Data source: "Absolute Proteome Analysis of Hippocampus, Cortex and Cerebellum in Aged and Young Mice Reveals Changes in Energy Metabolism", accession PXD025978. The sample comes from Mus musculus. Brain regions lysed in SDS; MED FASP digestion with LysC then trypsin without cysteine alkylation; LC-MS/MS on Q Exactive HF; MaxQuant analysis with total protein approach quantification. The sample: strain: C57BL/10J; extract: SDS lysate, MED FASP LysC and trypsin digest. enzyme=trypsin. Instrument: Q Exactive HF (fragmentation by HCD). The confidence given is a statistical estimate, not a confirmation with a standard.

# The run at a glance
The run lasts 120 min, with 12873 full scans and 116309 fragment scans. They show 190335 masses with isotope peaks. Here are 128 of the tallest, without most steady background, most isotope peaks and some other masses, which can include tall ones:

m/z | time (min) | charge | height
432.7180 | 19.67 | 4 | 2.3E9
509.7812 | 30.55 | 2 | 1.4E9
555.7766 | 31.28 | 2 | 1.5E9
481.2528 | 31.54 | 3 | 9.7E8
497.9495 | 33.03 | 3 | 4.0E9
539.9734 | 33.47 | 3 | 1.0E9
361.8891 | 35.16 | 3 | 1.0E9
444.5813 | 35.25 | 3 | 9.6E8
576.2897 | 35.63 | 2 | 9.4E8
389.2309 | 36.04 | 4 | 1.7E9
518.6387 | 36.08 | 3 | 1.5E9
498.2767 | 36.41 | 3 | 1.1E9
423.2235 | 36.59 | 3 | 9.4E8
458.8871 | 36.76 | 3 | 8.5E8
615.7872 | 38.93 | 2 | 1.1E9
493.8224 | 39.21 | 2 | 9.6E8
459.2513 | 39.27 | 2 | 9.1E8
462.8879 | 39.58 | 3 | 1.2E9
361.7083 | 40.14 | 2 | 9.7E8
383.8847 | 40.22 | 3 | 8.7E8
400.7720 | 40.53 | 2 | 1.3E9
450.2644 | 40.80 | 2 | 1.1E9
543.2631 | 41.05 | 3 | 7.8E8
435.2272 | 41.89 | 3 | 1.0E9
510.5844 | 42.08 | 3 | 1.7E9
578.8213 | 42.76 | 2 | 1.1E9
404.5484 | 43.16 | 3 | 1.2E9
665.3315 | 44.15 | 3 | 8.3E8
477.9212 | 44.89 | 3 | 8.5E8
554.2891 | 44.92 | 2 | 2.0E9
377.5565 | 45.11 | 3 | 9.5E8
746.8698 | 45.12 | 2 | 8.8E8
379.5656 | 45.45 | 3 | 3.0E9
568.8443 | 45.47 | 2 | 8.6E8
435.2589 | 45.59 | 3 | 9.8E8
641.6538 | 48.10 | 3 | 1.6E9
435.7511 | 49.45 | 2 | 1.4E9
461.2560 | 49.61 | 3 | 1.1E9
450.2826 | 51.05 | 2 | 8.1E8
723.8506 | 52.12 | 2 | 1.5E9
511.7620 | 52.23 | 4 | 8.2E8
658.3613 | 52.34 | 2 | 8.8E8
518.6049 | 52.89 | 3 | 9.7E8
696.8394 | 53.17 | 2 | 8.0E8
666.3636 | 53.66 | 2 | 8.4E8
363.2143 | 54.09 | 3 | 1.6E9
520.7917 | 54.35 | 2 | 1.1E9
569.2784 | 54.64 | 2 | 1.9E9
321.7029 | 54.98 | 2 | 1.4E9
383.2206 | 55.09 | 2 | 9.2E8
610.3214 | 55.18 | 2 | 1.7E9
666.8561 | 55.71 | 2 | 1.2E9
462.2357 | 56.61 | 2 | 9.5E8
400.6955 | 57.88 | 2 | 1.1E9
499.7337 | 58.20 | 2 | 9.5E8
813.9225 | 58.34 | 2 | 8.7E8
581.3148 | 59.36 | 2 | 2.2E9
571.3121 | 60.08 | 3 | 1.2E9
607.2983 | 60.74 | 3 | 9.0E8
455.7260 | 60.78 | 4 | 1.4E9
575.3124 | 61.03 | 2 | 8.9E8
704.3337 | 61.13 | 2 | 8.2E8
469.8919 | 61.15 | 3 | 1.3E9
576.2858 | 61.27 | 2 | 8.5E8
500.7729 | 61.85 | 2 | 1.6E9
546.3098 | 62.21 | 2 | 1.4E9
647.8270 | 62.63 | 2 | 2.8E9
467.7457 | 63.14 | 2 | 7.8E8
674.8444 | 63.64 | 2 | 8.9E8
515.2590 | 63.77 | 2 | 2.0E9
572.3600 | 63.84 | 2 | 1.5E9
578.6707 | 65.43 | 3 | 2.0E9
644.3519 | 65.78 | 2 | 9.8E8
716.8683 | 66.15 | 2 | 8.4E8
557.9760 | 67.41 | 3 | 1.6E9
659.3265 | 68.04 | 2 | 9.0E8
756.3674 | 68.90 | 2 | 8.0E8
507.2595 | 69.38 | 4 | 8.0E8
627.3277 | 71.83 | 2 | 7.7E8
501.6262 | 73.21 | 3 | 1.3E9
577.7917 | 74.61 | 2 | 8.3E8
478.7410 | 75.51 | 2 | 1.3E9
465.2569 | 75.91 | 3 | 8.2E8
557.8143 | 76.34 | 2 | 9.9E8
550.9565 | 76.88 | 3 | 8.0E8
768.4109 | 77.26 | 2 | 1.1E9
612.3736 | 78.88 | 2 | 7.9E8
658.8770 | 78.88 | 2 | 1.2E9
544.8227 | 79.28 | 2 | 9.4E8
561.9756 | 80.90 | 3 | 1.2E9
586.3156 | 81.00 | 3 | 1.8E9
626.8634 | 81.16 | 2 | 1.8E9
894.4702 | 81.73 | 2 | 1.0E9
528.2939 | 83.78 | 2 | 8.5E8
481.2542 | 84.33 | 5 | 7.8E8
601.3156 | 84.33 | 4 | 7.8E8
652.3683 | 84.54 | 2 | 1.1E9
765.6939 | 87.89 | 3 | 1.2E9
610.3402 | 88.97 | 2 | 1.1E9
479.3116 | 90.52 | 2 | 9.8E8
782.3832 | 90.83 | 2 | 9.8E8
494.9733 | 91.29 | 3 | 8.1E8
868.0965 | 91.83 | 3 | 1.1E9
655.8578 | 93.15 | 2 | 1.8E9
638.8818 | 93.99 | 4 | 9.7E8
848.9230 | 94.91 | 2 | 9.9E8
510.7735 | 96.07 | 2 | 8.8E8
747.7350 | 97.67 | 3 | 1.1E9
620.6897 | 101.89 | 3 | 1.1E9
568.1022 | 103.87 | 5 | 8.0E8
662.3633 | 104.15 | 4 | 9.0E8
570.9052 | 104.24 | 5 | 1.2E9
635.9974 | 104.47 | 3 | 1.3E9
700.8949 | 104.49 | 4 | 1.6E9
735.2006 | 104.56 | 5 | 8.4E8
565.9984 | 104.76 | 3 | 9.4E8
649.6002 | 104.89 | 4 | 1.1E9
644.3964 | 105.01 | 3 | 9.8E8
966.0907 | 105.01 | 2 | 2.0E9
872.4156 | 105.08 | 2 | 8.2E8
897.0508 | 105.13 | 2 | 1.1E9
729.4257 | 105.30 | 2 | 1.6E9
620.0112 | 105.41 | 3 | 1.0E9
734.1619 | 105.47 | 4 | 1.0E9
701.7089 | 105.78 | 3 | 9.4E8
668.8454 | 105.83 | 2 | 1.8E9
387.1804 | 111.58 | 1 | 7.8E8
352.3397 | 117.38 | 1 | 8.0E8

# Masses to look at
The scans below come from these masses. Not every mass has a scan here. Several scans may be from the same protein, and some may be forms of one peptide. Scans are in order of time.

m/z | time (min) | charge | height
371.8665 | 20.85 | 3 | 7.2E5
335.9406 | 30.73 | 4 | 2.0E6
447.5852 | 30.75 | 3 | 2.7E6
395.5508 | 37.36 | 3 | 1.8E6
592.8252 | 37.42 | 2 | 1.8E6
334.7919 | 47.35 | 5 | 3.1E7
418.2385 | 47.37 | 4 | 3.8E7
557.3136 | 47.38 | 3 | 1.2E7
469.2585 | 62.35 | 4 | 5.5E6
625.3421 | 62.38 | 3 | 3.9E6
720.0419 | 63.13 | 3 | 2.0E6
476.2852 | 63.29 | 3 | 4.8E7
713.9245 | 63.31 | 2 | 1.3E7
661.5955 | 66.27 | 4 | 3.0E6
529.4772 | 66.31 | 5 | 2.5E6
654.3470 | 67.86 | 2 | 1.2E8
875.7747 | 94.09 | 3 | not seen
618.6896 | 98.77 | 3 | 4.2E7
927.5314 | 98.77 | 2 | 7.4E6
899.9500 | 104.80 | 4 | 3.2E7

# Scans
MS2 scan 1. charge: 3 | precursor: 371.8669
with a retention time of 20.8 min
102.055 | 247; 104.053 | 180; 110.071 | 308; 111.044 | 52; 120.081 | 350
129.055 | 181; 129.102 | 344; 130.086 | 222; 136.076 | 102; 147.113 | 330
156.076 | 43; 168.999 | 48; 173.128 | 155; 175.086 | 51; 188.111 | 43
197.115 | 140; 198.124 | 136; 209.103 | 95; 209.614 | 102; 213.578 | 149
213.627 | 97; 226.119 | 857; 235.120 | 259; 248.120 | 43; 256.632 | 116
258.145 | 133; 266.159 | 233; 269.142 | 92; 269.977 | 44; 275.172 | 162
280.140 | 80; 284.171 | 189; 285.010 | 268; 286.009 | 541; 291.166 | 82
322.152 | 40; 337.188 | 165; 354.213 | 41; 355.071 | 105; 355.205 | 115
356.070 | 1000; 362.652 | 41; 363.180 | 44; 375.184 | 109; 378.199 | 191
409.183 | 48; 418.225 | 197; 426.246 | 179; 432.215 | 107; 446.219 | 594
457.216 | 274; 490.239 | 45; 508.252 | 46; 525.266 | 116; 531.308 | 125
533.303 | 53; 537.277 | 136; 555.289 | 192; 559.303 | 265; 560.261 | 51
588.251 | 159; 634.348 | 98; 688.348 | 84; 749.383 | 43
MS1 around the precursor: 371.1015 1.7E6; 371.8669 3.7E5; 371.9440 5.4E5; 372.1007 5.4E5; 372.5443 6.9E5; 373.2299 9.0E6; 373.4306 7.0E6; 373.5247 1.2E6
Candidates, best first:
1) MRSALEAAHK | 99%
Ions assigned: 147.113 = y1 | 284.171 = y2 | 355.205 = y3 | 426.246 = y4 | 213.627 = y4^2 | 555.289 = y5 | 375.184 = b3 | 446.219 = b4 | 559.303 = b5 | 688.348 = b6 | 129.102 = y1-H2O | 130.086 = y1-NH3 | 266.159 = y2-H2O | 537.277 = y5-H2O | 269.142 = y5-H2O^2 | 418.225 = a4 | 531.308 = a5 | 280.140 = internal-AAH | 409.183 = internal-EAAH | 102.055 = imm. E | 104.053 = imm. M | 110.071 = imm. H

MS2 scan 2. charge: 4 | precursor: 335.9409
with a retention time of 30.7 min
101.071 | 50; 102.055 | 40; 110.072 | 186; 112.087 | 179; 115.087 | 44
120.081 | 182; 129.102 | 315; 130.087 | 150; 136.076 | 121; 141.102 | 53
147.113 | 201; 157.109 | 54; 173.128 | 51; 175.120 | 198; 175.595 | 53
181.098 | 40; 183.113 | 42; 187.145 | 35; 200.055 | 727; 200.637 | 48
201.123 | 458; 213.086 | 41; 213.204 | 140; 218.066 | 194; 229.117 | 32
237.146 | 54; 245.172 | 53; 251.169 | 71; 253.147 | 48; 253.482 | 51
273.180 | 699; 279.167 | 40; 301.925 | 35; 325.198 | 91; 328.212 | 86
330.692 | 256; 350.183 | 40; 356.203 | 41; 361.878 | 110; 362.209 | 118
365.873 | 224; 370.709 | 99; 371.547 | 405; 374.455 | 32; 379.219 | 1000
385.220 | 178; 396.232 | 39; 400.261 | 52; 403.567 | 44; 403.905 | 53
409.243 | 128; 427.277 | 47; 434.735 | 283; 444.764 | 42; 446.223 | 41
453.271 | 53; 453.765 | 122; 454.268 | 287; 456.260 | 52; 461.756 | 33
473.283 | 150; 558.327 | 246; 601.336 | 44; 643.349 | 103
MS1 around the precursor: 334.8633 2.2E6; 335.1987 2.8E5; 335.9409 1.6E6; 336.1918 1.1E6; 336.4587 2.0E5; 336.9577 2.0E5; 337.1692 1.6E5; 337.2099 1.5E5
Candidates, best first:
1) DLRAQPDTLRR | 99%
Ions assigned: 175.120 = y1 | 273.180 = y4^2 | 330.692 = y5^2 | 379.219 = y6^2 | 253.147 = y6^3 | 371.547 = y9^3 | 409.243 = y10^3 | 229.117 = b2 | 385.220 = b3 | 456.260 = b4 | 157.109 = y1-H2O | 427.277 = y3-NH3 | 643.349 = y5-NH3 | 370.709 = y6-NH3^2 | 434.735 = y7-NH3^2 | 201.123 = a2 | 213.086 = internal-PD | 356.203 = internal-RAQ | 101.071 = imm. Q | 112.087 = imm. R-NH3

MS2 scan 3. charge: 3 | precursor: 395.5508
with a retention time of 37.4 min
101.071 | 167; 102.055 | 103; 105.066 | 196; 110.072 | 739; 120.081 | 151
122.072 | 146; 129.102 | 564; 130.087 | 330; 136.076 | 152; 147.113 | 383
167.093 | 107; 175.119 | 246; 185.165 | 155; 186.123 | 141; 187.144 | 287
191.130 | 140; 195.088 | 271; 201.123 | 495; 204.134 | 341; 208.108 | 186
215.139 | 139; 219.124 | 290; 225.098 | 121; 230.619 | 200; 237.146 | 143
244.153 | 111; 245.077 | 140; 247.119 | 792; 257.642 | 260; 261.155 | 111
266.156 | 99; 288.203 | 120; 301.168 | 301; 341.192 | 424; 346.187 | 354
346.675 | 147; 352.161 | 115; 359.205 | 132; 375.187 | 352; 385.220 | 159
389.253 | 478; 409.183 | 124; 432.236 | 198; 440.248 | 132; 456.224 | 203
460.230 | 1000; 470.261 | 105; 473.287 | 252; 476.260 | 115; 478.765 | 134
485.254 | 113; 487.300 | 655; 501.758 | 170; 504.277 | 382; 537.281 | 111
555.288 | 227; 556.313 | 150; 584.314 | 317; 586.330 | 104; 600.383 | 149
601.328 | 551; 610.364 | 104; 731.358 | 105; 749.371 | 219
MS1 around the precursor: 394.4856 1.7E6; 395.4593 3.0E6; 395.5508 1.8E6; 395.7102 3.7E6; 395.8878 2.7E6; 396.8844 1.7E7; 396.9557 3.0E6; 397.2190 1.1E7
Relative to scan 2, the neutral mass is about 156.10 Da lighter. The peaks in common include that scan's b3 and y1. Moved by the same mass, divided by the ion's charge: scan 2's y6^2 to 301.168 (y5^2 here).
Candidates, best first:
1) DLRAQPDTLR | 99%
Ions assigned: 175.119 = y1 | 288.203 = y2 | 389.253 = y3 | 504.277 = y4 | 601.328 = y5 | 301.168 = y5^2 | 478.765 = y8^2 | 385.220 = b3 | 584.314 = b5 | 341.192 = b6^2 | 186.123 = y3-H2O^2 | 470.261 = y8-NH3^2 | 201.123 = a2 | 101.071 = imm. Q

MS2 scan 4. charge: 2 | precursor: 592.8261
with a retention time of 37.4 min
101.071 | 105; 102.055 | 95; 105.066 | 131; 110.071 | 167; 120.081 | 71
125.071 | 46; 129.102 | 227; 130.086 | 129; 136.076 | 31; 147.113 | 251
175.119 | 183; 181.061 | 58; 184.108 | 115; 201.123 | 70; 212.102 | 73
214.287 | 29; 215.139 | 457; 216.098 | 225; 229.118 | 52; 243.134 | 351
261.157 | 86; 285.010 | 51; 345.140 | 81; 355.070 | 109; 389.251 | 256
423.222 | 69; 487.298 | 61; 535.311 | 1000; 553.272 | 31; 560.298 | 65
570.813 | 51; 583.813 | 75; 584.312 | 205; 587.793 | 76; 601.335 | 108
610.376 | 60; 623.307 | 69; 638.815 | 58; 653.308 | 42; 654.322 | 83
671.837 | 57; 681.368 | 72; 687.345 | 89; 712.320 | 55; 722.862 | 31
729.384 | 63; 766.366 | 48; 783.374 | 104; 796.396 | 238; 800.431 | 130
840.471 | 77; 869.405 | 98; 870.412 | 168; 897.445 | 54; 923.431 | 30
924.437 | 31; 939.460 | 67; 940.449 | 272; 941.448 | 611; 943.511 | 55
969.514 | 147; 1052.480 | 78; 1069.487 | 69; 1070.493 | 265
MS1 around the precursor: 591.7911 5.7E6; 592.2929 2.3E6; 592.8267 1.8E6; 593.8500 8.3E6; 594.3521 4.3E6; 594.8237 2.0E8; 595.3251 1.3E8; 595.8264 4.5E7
Same neutral mass as scan 3, at another charge and at about the same time. Shared peaks include that scan's b5, y1, y3 and y5.
Candidates, best first:
1) DLRAQPDTLR | 99%
Ions assigned: 175.119 = y1 | 389.251 = y3 | 601.335 = y5 | 729.384 = y6 | 800.431 = y7 | 535.311 = y9^2 | 229.118 = b2 | 584.312 = b5 | 681.368 = b6 | 796.396 = b7 | 897.445 = b8 | 201.123 = a2 | 583.813 = precursor-H2O^2 | 101.071 = imm. Q

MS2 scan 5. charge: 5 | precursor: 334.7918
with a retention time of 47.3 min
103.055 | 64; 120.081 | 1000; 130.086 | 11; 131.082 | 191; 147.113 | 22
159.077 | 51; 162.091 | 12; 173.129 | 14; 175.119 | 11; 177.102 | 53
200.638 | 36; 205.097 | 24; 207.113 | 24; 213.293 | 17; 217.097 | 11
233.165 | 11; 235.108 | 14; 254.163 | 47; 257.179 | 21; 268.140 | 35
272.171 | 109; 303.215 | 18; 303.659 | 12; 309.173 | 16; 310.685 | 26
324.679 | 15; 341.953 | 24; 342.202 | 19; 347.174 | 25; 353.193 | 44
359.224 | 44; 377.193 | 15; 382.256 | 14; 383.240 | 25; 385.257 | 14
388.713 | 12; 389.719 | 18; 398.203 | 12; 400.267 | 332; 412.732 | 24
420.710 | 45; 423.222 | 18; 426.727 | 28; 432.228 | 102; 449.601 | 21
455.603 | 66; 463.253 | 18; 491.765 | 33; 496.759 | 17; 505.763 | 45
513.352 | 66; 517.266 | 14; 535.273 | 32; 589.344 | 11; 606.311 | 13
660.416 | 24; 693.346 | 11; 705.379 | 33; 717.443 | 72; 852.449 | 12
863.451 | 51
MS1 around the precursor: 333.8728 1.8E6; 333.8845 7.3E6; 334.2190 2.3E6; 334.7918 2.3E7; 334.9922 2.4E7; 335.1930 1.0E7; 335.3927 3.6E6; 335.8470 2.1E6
Candidates, best first:
1) FSAPRHGSLGFLPRK | 99%
Ions assigned: 147.113 = y1 | 303.215 = y2 | 400.267 = y3 | 200.638 = y3^2 | 513.352 = y4 | 257.179 = y4^2 | 660.416 = y5 | 717.443 = y6 | 359.224 = y6^2 | 455.603 = y12^3 | 235.108 = b2 | 377.193 = b7^2 | 420.710 = b8^2 | 505.763 = b10^2 | 130.086 = y1-NH3 | 382.256 = y3-H2O | 383.240 = y3-NH3 | 217.097 = b2-H2O | 496.759 = b10-H2O^2 | 207.113 = a2 | 131.082 = internal-SA-CO | 159.077 = internal-SA | 177.102 = internal-GF-CO | 205.097 = internal-GF | 254.163 = internal-PR | 535.273 = internal-PRHGS | 120.081 = imm. F

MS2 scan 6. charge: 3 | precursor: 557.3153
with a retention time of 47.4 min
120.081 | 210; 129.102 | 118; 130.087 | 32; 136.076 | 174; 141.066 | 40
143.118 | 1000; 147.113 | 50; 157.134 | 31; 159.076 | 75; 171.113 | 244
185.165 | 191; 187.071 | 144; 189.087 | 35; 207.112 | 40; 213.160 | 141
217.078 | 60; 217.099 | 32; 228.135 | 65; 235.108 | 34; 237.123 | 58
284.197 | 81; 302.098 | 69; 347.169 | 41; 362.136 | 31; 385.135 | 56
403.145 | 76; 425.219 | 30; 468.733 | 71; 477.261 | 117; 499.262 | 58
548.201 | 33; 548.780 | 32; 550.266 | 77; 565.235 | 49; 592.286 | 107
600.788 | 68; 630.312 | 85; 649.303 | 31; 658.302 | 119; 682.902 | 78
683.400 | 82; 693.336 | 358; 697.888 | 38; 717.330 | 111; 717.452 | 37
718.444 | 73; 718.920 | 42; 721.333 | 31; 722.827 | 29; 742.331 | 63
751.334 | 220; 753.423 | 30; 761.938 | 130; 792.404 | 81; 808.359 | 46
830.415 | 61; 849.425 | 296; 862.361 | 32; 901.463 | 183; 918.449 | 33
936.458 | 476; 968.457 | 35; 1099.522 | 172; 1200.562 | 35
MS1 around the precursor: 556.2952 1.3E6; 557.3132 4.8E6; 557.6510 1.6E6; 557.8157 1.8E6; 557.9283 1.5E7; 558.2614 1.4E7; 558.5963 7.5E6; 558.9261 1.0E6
Same neutral mass as scan 5, at another charge and at about the same time. Recurring here: that scan's b2, y1 and y6.
Candidates, best first:
1) FSAPRHGSLGFLPRK | 90%
Ions assigned: 147.113 = y1 | 717.452 = y6 | 682.902 = y12^2 | 761.938 = y14^2 | 235.108 = b2 | 477.261 = b9^2 | 129.102 = y1-H2O | 130.087 = y1-NH3 | 217.099 = b2-H2O | 936.458 = b9-NH3 | 468.733 = b9-NH3^2 | 753.423 = b14-H2O^2 | 207.112 = a2 | 120.081 = imm. F | 683.400 = y12^2 13C

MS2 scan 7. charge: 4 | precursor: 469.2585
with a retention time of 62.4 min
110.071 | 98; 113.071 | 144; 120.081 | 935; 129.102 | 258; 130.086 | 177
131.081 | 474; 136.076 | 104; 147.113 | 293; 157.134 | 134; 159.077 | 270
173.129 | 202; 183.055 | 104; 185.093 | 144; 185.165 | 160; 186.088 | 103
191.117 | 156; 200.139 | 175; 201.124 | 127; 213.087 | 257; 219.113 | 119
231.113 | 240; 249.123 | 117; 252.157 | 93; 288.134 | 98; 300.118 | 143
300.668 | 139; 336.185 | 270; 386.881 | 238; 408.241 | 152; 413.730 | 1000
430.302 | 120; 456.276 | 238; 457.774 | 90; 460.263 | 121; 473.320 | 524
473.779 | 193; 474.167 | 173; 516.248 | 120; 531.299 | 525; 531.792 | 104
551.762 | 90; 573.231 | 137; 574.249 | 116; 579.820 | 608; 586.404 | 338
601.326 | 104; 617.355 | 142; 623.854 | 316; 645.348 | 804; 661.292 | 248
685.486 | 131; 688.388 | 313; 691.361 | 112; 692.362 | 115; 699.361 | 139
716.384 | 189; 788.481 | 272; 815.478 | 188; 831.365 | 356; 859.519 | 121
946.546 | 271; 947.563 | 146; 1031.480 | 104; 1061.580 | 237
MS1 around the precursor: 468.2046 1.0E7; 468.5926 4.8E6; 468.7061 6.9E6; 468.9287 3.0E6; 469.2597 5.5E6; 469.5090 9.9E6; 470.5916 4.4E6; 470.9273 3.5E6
Candidates, best first:
1) GRVFANAPDSACVIGLRK | 99%
Ions assigned: 147.113 = y1 | 473.320 = y4 | 586.404 = y5 | 788.481 = y7 | 859.519 = y8 | 946.546 = y9 | 473.779 = y9^2 | 1061.580 = y10 | 579.820 = y11^2 | 386.881 = y11^3 | 460.263 = b4 | 531.299 = b5 | 645.348 = b6 | 716.384 = b7 | 129.102 = y1-H2O | 130.086 = y1-NH3 | 200.139 = y3-NH3^2 | 699.361 = b7-NH3 | 617.355 = a6 | 688.388 = a7 | 131.081 = internal-SA-CO | 159.077 = internal-SA | 185.093 = internal-PD-CO | 186.088 = internal-AN | 191.117 = internal-FA-CO | 213.087 = internal-PD | 219.113 = internal-FA | 300.118 = internal-PDS | 474.167 = internal-PDSAC | 573.231 = internal-PDSACV | 120.081 = imm. F

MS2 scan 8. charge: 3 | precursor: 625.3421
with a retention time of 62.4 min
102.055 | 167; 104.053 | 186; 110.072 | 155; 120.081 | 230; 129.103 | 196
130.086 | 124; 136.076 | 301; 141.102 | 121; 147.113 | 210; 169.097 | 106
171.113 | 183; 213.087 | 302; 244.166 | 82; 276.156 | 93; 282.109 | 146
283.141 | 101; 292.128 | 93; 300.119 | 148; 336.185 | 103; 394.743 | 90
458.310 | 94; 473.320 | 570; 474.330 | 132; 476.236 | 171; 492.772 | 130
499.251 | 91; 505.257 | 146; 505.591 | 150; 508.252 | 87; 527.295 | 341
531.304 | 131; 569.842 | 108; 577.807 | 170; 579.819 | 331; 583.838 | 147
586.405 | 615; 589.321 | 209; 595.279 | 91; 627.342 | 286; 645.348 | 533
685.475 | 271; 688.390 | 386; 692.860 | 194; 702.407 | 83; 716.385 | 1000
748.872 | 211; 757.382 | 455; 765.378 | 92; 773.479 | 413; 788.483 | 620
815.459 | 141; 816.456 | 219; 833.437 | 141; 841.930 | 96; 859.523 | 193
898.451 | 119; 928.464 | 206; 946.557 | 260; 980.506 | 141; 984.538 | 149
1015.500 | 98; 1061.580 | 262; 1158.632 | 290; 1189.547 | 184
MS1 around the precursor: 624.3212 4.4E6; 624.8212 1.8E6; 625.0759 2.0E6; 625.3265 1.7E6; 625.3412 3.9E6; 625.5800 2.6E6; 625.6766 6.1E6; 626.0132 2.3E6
Same neutral mass as scan 7, in a different charge state and at about the same time. Recurring here: scan 7's y1, y4, y5, y7, y8, y9, y10 and y11^2.
Candidates, best first:
1) GRVFANAPDSACVIGLRK | 99%
Ions assigned: 147.113 = y1 | 473.320 = y4 | 586.405 = y5 | 685.475 = y6 | 788.483 = y7 | 394.743 = y7^2 | 859.523 = y8 | 946.557 = y9 | 1061.580 = y10 | 1158.632 = y11 | 579.819 = y11^2 | 531.304 = b5 | 645.348 = b6 | 716.385 = b7 | 928.464 = b9 | 1015.500 = b10 | 508.252 = b10^2 | 1189.547 = b12 | 595.279 = b12^2 | 129.103 = y1-H2O | 130.086 = y1-NH3 | 627.342 = b6-H2O | 499.251 = b10-H2O^2 | 688.390 = a7 | 141.102 = internal-AP-CO | 169.097 = internal-AP | 171.113 = internal-IG | 213.087 = internal-PD | 282.109 = internal-PDS-H2O | 283.141 = internal-NAP | 300.119 = internal-PDS | 120.081 = imm. F

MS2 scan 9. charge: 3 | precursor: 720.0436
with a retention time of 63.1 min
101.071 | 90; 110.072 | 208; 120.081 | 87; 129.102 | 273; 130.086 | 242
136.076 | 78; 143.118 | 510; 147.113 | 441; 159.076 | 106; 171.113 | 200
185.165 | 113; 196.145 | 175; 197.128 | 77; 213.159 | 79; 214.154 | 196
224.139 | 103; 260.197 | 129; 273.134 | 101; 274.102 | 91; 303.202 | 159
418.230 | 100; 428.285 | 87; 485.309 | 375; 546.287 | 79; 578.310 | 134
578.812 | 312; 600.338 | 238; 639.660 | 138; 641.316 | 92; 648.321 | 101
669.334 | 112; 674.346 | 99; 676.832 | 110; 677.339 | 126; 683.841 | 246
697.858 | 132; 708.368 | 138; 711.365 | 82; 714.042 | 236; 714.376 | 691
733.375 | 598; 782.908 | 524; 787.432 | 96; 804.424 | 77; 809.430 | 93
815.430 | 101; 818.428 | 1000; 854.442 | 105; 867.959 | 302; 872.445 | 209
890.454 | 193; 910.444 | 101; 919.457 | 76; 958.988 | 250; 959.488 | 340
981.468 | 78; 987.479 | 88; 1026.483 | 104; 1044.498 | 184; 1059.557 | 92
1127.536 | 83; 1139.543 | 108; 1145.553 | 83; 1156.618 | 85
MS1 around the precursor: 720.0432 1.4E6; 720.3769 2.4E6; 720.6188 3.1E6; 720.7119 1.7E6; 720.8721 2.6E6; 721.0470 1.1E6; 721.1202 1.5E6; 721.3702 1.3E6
Candidates, best first:
1) QIHAVRYLECSALQQDGVK | 90%
Ions assigned: 147.113 = y1 | 303.202 = y3 | 418.230 = y4 | 546.287 = y5 | 674.346 = y6 | 787.432 = y7 | 890.454 = y16^2 | 958.988 = y17^2 | 639.660 = y17^3 | 129.102 = y1-H2O | 130.086 = y1-NH3 | 224.139 = b2-H2O | 677.339 = b12-H2O^2 | 919.457 = b16-H2O^2 | 101.071 = a1 | 214.154 = a2 | 714.042 = precursor-H2O^3 | 110.072 = imm. H | 136.076 = imm. Y | 959.488 = y17^2 13C
Likely interfering peptide: GIIDSTHTEQRQVVAVTGDGTNDGPALK/4 at m/z 720.62, with 171.113 = b2 | 260.197 = y2 | 428.285 = y4 | 485.309 = y5 | 600.338 = y6 | 714.376 = y7 | 815.430 = y8 | 872.445 = y9 | 987.479 = y10 | 1044.498 = y11

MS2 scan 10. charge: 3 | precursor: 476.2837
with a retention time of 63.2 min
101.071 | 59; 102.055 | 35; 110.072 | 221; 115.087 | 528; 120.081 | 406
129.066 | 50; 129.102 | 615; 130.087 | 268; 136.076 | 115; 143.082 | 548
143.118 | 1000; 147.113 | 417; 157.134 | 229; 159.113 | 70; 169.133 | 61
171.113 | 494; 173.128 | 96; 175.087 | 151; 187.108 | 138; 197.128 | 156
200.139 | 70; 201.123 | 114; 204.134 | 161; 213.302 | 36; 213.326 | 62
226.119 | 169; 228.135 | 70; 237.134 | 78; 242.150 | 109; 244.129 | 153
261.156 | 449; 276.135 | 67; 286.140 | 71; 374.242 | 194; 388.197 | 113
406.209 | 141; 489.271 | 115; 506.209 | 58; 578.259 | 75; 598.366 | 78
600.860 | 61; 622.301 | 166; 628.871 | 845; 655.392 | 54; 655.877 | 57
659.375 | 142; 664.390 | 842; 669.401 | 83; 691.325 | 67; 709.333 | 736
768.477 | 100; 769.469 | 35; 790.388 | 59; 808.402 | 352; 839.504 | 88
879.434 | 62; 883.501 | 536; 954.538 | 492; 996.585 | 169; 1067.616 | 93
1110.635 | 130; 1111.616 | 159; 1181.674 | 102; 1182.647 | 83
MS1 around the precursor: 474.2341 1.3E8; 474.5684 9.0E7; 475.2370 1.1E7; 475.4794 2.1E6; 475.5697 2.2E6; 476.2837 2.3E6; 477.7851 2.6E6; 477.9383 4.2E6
Candidates, best first:
1) VAGASRIIGIDINK | 99%
Ions assigned: 147.113 = y1 | 261.156 = y2 | 374.242 = y3 | 489.271 = y4 | 659.375 = y6 | 628.871 = y12^2 | 664.390 = y13^2 | 171.113 = b2 | 228.135 = b3 | 655.392 = b7 | 768.477 = b8 | 129.102 = y1-H2O | 130.087 = y1-NH3 | 244.129 = y2-NH3 | 655.877 = y13-NH3^2 | 143.118 = a2 | 200.139 = a3 | 286.140 = internal-GID

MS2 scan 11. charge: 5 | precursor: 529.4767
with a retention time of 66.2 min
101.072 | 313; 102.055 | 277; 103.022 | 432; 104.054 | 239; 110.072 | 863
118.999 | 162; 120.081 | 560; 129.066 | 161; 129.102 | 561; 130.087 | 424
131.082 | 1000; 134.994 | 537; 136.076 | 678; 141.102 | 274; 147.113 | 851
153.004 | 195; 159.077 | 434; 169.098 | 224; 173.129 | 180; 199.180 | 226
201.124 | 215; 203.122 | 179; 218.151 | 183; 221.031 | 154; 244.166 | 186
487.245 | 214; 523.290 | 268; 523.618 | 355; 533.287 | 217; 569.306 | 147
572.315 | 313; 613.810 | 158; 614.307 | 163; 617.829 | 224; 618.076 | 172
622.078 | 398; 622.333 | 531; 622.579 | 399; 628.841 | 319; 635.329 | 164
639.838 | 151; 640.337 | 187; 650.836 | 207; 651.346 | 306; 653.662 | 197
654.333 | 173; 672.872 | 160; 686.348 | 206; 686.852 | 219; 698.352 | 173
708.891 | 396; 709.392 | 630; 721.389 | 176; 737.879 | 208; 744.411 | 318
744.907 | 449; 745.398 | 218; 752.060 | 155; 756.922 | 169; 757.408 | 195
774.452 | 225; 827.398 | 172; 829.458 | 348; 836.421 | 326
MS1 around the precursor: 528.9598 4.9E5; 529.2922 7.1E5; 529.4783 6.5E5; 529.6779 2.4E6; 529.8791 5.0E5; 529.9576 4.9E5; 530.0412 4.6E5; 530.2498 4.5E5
Candidates, best first:
1) SAVRTGISEGHTVYIVHDGFEGLAK | 90%
Ions assigned: 147.113 = y1 | 218.151 = y2 | 721.389 = y7 | 836.421 = y8 | 487.245 = y9^2 | 653.662 = y18^3 | 159.077 = b2 | 572.315 = b6 | 129.102 = y1-H2O | 130.087 = y1-NH3 | 201.124 = y2-NH3 | 639.838 = b13-NH3^2 | 131.082 = a2 | 102.055 = imm. E | 110.072 = imm. H | 120.081 = imm. F | 136.076 = imm. Y | 640.337 = b13-NH3^2 13C

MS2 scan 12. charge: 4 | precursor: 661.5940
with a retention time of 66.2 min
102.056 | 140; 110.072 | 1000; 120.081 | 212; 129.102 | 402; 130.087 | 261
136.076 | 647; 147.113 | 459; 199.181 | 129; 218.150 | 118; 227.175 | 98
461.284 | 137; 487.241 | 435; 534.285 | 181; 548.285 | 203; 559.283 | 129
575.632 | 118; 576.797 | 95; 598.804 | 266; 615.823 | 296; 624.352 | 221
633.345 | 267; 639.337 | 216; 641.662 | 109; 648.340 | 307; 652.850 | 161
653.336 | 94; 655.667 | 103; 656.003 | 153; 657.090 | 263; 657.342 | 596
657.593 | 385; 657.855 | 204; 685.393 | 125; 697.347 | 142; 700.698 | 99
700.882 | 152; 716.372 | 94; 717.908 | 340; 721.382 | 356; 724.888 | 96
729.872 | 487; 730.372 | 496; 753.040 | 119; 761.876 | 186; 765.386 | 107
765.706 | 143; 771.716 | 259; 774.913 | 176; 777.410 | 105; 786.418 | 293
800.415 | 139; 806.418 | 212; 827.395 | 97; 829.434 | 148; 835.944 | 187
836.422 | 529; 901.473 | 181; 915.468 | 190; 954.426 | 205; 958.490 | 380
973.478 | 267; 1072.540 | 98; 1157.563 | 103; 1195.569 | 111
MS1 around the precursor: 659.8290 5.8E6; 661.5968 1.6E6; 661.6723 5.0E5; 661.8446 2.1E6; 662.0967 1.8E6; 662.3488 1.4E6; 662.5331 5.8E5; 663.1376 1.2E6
Same neutral mass as scan 11, at another charge and at about the same time. Recurring here: that scan's y1, y2, y7, y8 and y9^2.
Candidates, best first:
1) SAVRTGISEGHTVYIVHDGFEGLAK | 99%
Ions assigned: 147.113 = y1 | 218.150 = y2 | 721.382 = y7 | 836.422 = y8 | 973.478 = y9 | 487.241 = y9^2 | 1072.540 = y10 | 774.913 = y14^2 | 685.393 = b7 | 901.473 = b9 | 958.490 = b10 | 548.285 = b11^2 | 598.804 = b12^2 | 648.340 = b13^2 | 729.872 = b14^2 | 786.418 = b15^2 | 835.944 = b16^2 | 641.662 = b18^3 | 771.716 = b22^3 | 129.102 = y1-H2O | 130.087 = y1-NH3 | 639.337 = b13-H2O^2 | 777.410 = b15-H2O^2 | 657.090 = precursor-H2O^4 | 657.342 = precursor-NH3^4 | 102.056 = imm. E | 110.072 = imm. H | 120.081 = imm. F | 136.076 = imm. Y | 657.593 = precursor-NH3^4 13C | 730.372 = b14^2 13C

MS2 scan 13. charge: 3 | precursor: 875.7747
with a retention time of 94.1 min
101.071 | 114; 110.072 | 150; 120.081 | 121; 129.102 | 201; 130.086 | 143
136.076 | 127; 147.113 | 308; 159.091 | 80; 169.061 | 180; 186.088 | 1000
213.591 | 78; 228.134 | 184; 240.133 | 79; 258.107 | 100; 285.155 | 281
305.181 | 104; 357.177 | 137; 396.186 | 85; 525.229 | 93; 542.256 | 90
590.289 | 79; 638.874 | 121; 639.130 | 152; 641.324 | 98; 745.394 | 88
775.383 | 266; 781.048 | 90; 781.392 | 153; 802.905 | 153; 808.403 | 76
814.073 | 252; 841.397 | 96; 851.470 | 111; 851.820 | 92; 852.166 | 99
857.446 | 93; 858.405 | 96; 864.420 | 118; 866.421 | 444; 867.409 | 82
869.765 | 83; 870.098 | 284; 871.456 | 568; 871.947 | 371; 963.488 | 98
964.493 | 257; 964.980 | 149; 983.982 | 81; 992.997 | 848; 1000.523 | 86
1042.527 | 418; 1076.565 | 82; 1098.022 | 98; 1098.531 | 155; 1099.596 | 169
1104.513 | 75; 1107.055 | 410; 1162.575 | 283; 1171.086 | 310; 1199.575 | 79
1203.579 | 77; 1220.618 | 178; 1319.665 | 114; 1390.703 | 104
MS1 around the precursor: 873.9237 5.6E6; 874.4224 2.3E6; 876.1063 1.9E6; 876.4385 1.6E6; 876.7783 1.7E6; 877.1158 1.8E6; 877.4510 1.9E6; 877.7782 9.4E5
Candidates, best first:
1) GQVQEVGWHDVAGWLGRGGSMLGTK | 99%
Ions assigned: 147.113 = y1 | 305.181 = y3 | 963.488 = y10 | 1319.665 = y13 | 1390.703 = y14 | 745.394 = y15^2 | 802.905 = y16^2 | 871.456 = y17^2 | 964.493 = y18^2 | 992.997 = y19^2 | 1042.527 = y20^2 | 1107.055 = y21^2 | 1171.086 = y22^2 | 1220.618 = y23^2 | 814.073 = y23^3 | 186.088 = b2 | 285.155 = b3 | 542.256 = b5 | 641.324 = b6 | 1104.513 = b21^2 | 129.102 = y1-H2O | 130.086 = y1-NH3 | 983.982 = y19-H2O^2 | 1098.022 = y21-H2O^2 | 1098.531 = y21-NH3^2 | 1162.575 = y22-NH3^2 | 169.061 = b2-NH3 | 396.186 = b4-NH3 | 525.229 = b5-NH3 | 866.421 = b8-H2O | 867.409 = b8-NH3 | 869.765 = precursor-H2O^3 | 870.098 = precursor-NH3^3 | 228.134 = internal-QV | 258.107 = internal-QE | 357.177 = internal-VQE | 101.071 = imm. Q | 110.072 = imm. H | 159.091 = imm. W

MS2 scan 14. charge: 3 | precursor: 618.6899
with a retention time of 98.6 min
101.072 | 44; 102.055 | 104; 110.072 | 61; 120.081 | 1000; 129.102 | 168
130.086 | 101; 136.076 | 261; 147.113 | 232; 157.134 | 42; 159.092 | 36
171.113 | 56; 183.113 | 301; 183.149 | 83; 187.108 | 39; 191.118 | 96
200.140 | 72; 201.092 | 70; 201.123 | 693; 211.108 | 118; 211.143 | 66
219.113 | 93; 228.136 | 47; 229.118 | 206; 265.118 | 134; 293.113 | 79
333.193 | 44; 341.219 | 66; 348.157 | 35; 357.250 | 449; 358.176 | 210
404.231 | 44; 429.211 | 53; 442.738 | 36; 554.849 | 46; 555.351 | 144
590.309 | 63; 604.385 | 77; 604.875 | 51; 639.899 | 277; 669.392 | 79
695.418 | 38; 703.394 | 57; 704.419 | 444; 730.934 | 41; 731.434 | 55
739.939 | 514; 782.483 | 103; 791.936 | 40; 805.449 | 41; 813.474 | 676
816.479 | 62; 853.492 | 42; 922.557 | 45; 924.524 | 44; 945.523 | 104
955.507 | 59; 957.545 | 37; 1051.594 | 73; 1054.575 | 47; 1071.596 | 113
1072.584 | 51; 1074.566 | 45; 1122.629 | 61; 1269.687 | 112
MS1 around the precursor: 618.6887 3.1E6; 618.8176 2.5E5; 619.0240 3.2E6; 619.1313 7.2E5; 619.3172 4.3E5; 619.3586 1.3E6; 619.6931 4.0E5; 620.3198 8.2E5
Candidates, best first:
1) EVFAEAVRAVLNPTPIK | 99%
Ions assigned: 147.113 = y1 | 357.250 = y3 | 555.351 = y5 | 669.392 = y6 | 782.483 = y7 | 554.849 = y10^2 | 604.385 = y11^2 | 639.899 = y12^2 | 704.419 = y13^2 | 739.939 = y14^2 | 813.474 = y15^2 | 229.118 = b2 | 1072.584 = b10 | 129.102 = y1-H2O | 130.086 = y1-NH3 | 695.418 = y13-H2O^2 | 730.934 = y14-H2O^2 | 211.108 = b2-H2O | 358.176 = b3-H2O | 429.211 = b4-H2O | 442.738 = b8-H2O^2 | 955.507 = b9-H2O | 1054.575 = b10-H2O | 102.055 = a1 | 201.123 = a2 | 171.113 = internal-AV | 183.149 = internal-PI-CO | 191.118 = internal-FA-CO | 200.140 = internal-LN-CO | 211.143 = internal-PI | 219.113 = internal-FA | 228.136 = internal-LN | 348.157 = internal-FAE | 120.081 = imm. F | 731.434 = y14-H2O^2 13C

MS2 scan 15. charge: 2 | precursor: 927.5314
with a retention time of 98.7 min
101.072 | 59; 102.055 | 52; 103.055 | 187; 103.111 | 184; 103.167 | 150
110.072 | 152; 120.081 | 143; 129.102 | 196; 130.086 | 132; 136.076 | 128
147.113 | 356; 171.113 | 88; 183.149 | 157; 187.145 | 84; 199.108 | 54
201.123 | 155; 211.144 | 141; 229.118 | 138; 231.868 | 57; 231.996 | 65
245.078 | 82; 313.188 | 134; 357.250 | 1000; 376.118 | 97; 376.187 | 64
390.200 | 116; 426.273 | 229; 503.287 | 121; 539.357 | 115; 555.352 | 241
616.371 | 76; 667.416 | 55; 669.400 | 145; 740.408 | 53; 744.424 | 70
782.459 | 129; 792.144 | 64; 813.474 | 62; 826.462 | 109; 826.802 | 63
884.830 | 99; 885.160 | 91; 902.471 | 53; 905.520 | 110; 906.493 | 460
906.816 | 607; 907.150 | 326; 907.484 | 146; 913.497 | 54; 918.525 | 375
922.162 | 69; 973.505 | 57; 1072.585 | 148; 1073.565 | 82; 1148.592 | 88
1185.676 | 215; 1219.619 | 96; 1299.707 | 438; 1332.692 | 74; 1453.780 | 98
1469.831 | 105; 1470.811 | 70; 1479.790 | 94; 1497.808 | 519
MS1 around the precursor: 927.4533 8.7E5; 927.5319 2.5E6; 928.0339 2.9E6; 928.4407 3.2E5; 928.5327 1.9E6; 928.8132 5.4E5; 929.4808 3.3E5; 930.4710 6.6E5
Same neutral mass as scan 14, at another charge and at about the same time. The peaks in common include that scan's b2, b10, y1, y3, y5, y6 and y15^2.
Candidates, best first:
1) EVFAEAVRAVLNPTPIK | 95%
Ions assigned: 147.113 = y1 | 357.250 = y3 | 555.352 = y5 | 669.400 = y6 | 813.474 = y15^2 | 229.118 = b2 | 376.187 = b3 | 902.471 = b8 | 973.505 = b9 | 1072.585 = b10 | 1299.707 = b12 | 1497.808 = b14 | 129.102 = y1-H2O | 130.086 = y1-NH3 | 1479.790 = b14-H2O | 740.408 = b14-H2O^2 | 102.055 = a1 | 201.123 = a2 | 918.525 = precursor-H2O^2 | 171.113 = internal-AV | 183.149 = internal-PI-CO | 199.108 = internal-PT | 211.144 = internal-PI | 120.081 = imm. F

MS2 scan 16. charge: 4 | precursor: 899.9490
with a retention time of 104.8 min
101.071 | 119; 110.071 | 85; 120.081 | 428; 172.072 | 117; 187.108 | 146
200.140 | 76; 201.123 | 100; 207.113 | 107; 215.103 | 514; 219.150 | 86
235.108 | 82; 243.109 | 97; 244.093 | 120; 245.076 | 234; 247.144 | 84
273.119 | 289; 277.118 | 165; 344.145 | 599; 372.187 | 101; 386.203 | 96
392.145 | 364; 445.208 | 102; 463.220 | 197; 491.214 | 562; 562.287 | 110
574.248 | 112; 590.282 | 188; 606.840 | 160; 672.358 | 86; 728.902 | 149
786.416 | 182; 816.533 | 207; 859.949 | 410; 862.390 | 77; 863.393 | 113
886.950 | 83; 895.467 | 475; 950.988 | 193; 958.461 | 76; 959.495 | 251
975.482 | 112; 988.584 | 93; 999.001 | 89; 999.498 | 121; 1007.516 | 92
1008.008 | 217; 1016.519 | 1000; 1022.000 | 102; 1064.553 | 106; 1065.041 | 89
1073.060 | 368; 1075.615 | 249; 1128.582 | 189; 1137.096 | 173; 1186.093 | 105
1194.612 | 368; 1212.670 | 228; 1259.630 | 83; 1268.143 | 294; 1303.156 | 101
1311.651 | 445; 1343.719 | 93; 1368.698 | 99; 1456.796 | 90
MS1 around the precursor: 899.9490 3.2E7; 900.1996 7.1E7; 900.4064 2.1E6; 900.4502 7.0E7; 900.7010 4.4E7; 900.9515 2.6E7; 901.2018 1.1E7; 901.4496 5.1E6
Candidates, best first:
1) VDEFVTGNLSFDQINQAFDLMHSGDSIRTVLK | 99%
Ions assigned: 816.533 = y7 | 988.584 = y9 | 1075.615 = y10 | 1212.670 = y11 | 606.840 = y11^2 | 1343.719 = y12 | 672.358 = y12^2 | 1456.796 = y13 | 728.902 = y13^2 | 786.416 = y14^2 | 859.949 = y15^2 | 895.467 = y16^2 | 959.495 = y17^2 | 1016.519 = y18^2 | 1073.060 = y19^2 | 1137.096 = y20^2 | 1194.612 = y21^2 | 1268.143 = y22^2 | 1311.651 = y23^2 | 215.103 = b2 | 344.145 = b3 | 491.214 = b4 | 590.282 = b5 | 862.390 = b8 | 975.482 = b9 | 886.950 = y16-NH3^2 | 950.988 = y17-NH3^2 | 1007.516 = y18-H2O^2 | 1008.008 = y18-NH3^2 | 1064.553 = y19-NH3^2 | 1128.582 = y20-NH3^2 | 1186.093 = y21-NH3^2 | 1259.630 = y22-NH3^2 | 958.461 = b9-NH3 | 187.108 = a2 | 463.220 = a4 | 562.287 = a5 | 172.072 = internal-GN | 201.123 = internal-VT | 207.113 = internal-SF-CO | 219.150 = internal-FV-CO | 235.108 = internal-SF | 243.109 = internal-NQ | 244.093 = internal-DQ | 245.076 = internal-DE | 247.144 = internal-FV | 273.119 = internal-TGN | 277.118 = internal-EF | 372.187 = internal-VTGN | 386.203 = internal-TGNL | 392.145 = internal-DEF | 101.071 = imm. Q | 110.071 = imm. H | 120.081 = imm. F

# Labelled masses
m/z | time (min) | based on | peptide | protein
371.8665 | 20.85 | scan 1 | MRSALEAAHK | Adh5
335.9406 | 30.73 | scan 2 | DLRAQPDTLRR | Rhog
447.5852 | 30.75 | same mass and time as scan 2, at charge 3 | DLRAQPDTLRR | Rhog
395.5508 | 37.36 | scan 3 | DLRAQPDTLR | Rhog
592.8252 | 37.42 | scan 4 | DLRAQPDTLR | Rhog
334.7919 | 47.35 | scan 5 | FSAPRHGSLGFLPRK | Rpl3
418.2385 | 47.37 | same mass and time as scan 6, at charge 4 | FSAPRHGSLGFLPRK | Rpl3
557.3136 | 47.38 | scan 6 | FSAPRHGSLGFLPRK | Rpl3
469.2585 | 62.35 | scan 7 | GRVFANAPDSACVIGLRK | Pfkl
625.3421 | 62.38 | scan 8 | GRVFANAPDSACVIGLRK | Pfkl
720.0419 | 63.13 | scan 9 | QIHAVRYLECSALQQDGVK | Rhog
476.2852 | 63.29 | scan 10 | VAGASRIIGIDINK | Adh5
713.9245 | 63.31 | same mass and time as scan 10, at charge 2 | VAGASRIIGIDINK | Adh5
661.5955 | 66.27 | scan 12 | SAVRTGISEGHTVYIVHDGFEGLAK | Pfkl
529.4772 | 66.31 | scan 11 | SAVRTGISEGHTVYIVHDGFEGLAK | Pfkl
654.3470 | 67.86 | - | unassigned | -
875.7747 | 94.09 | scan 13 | GQVQEVGWHDVAGWLGRGGSMLGTK | Pfkl
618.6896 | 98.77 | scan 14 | EVFAEAVRAVLNPTPIK | Rhog
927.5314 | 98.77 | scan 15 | EVFAEAVRAVLNPTPIK | Rhog
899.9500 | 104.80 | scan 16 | VDEFVTGNLSFDQINQAFDLMHSGDSIRTVLK | Adh5

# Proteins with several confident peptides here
- Scans 1, 10 and 16: 3 peptides of Alcohol dehydrogenase class-3 (Adh5, P28474). These scans cover residues 213-226, 275-284 and 342-373 of its 374 residues.
- Scans 2, 3, 4, 9, 14 and 15: 4 peptides of Rho-related GTP-binding protein RhoG (Rhog, P84096). These scans cover residues 118-128 and 148-183 of its 191 residues.
- Scans 7, 8, 11, 12 and 13: 3 peptides of ATP-dependent 6-phosphofructokinase, liver type (Pfkl, P12382). These scans cover residues 420-469 and 697-714 of its 780 residues.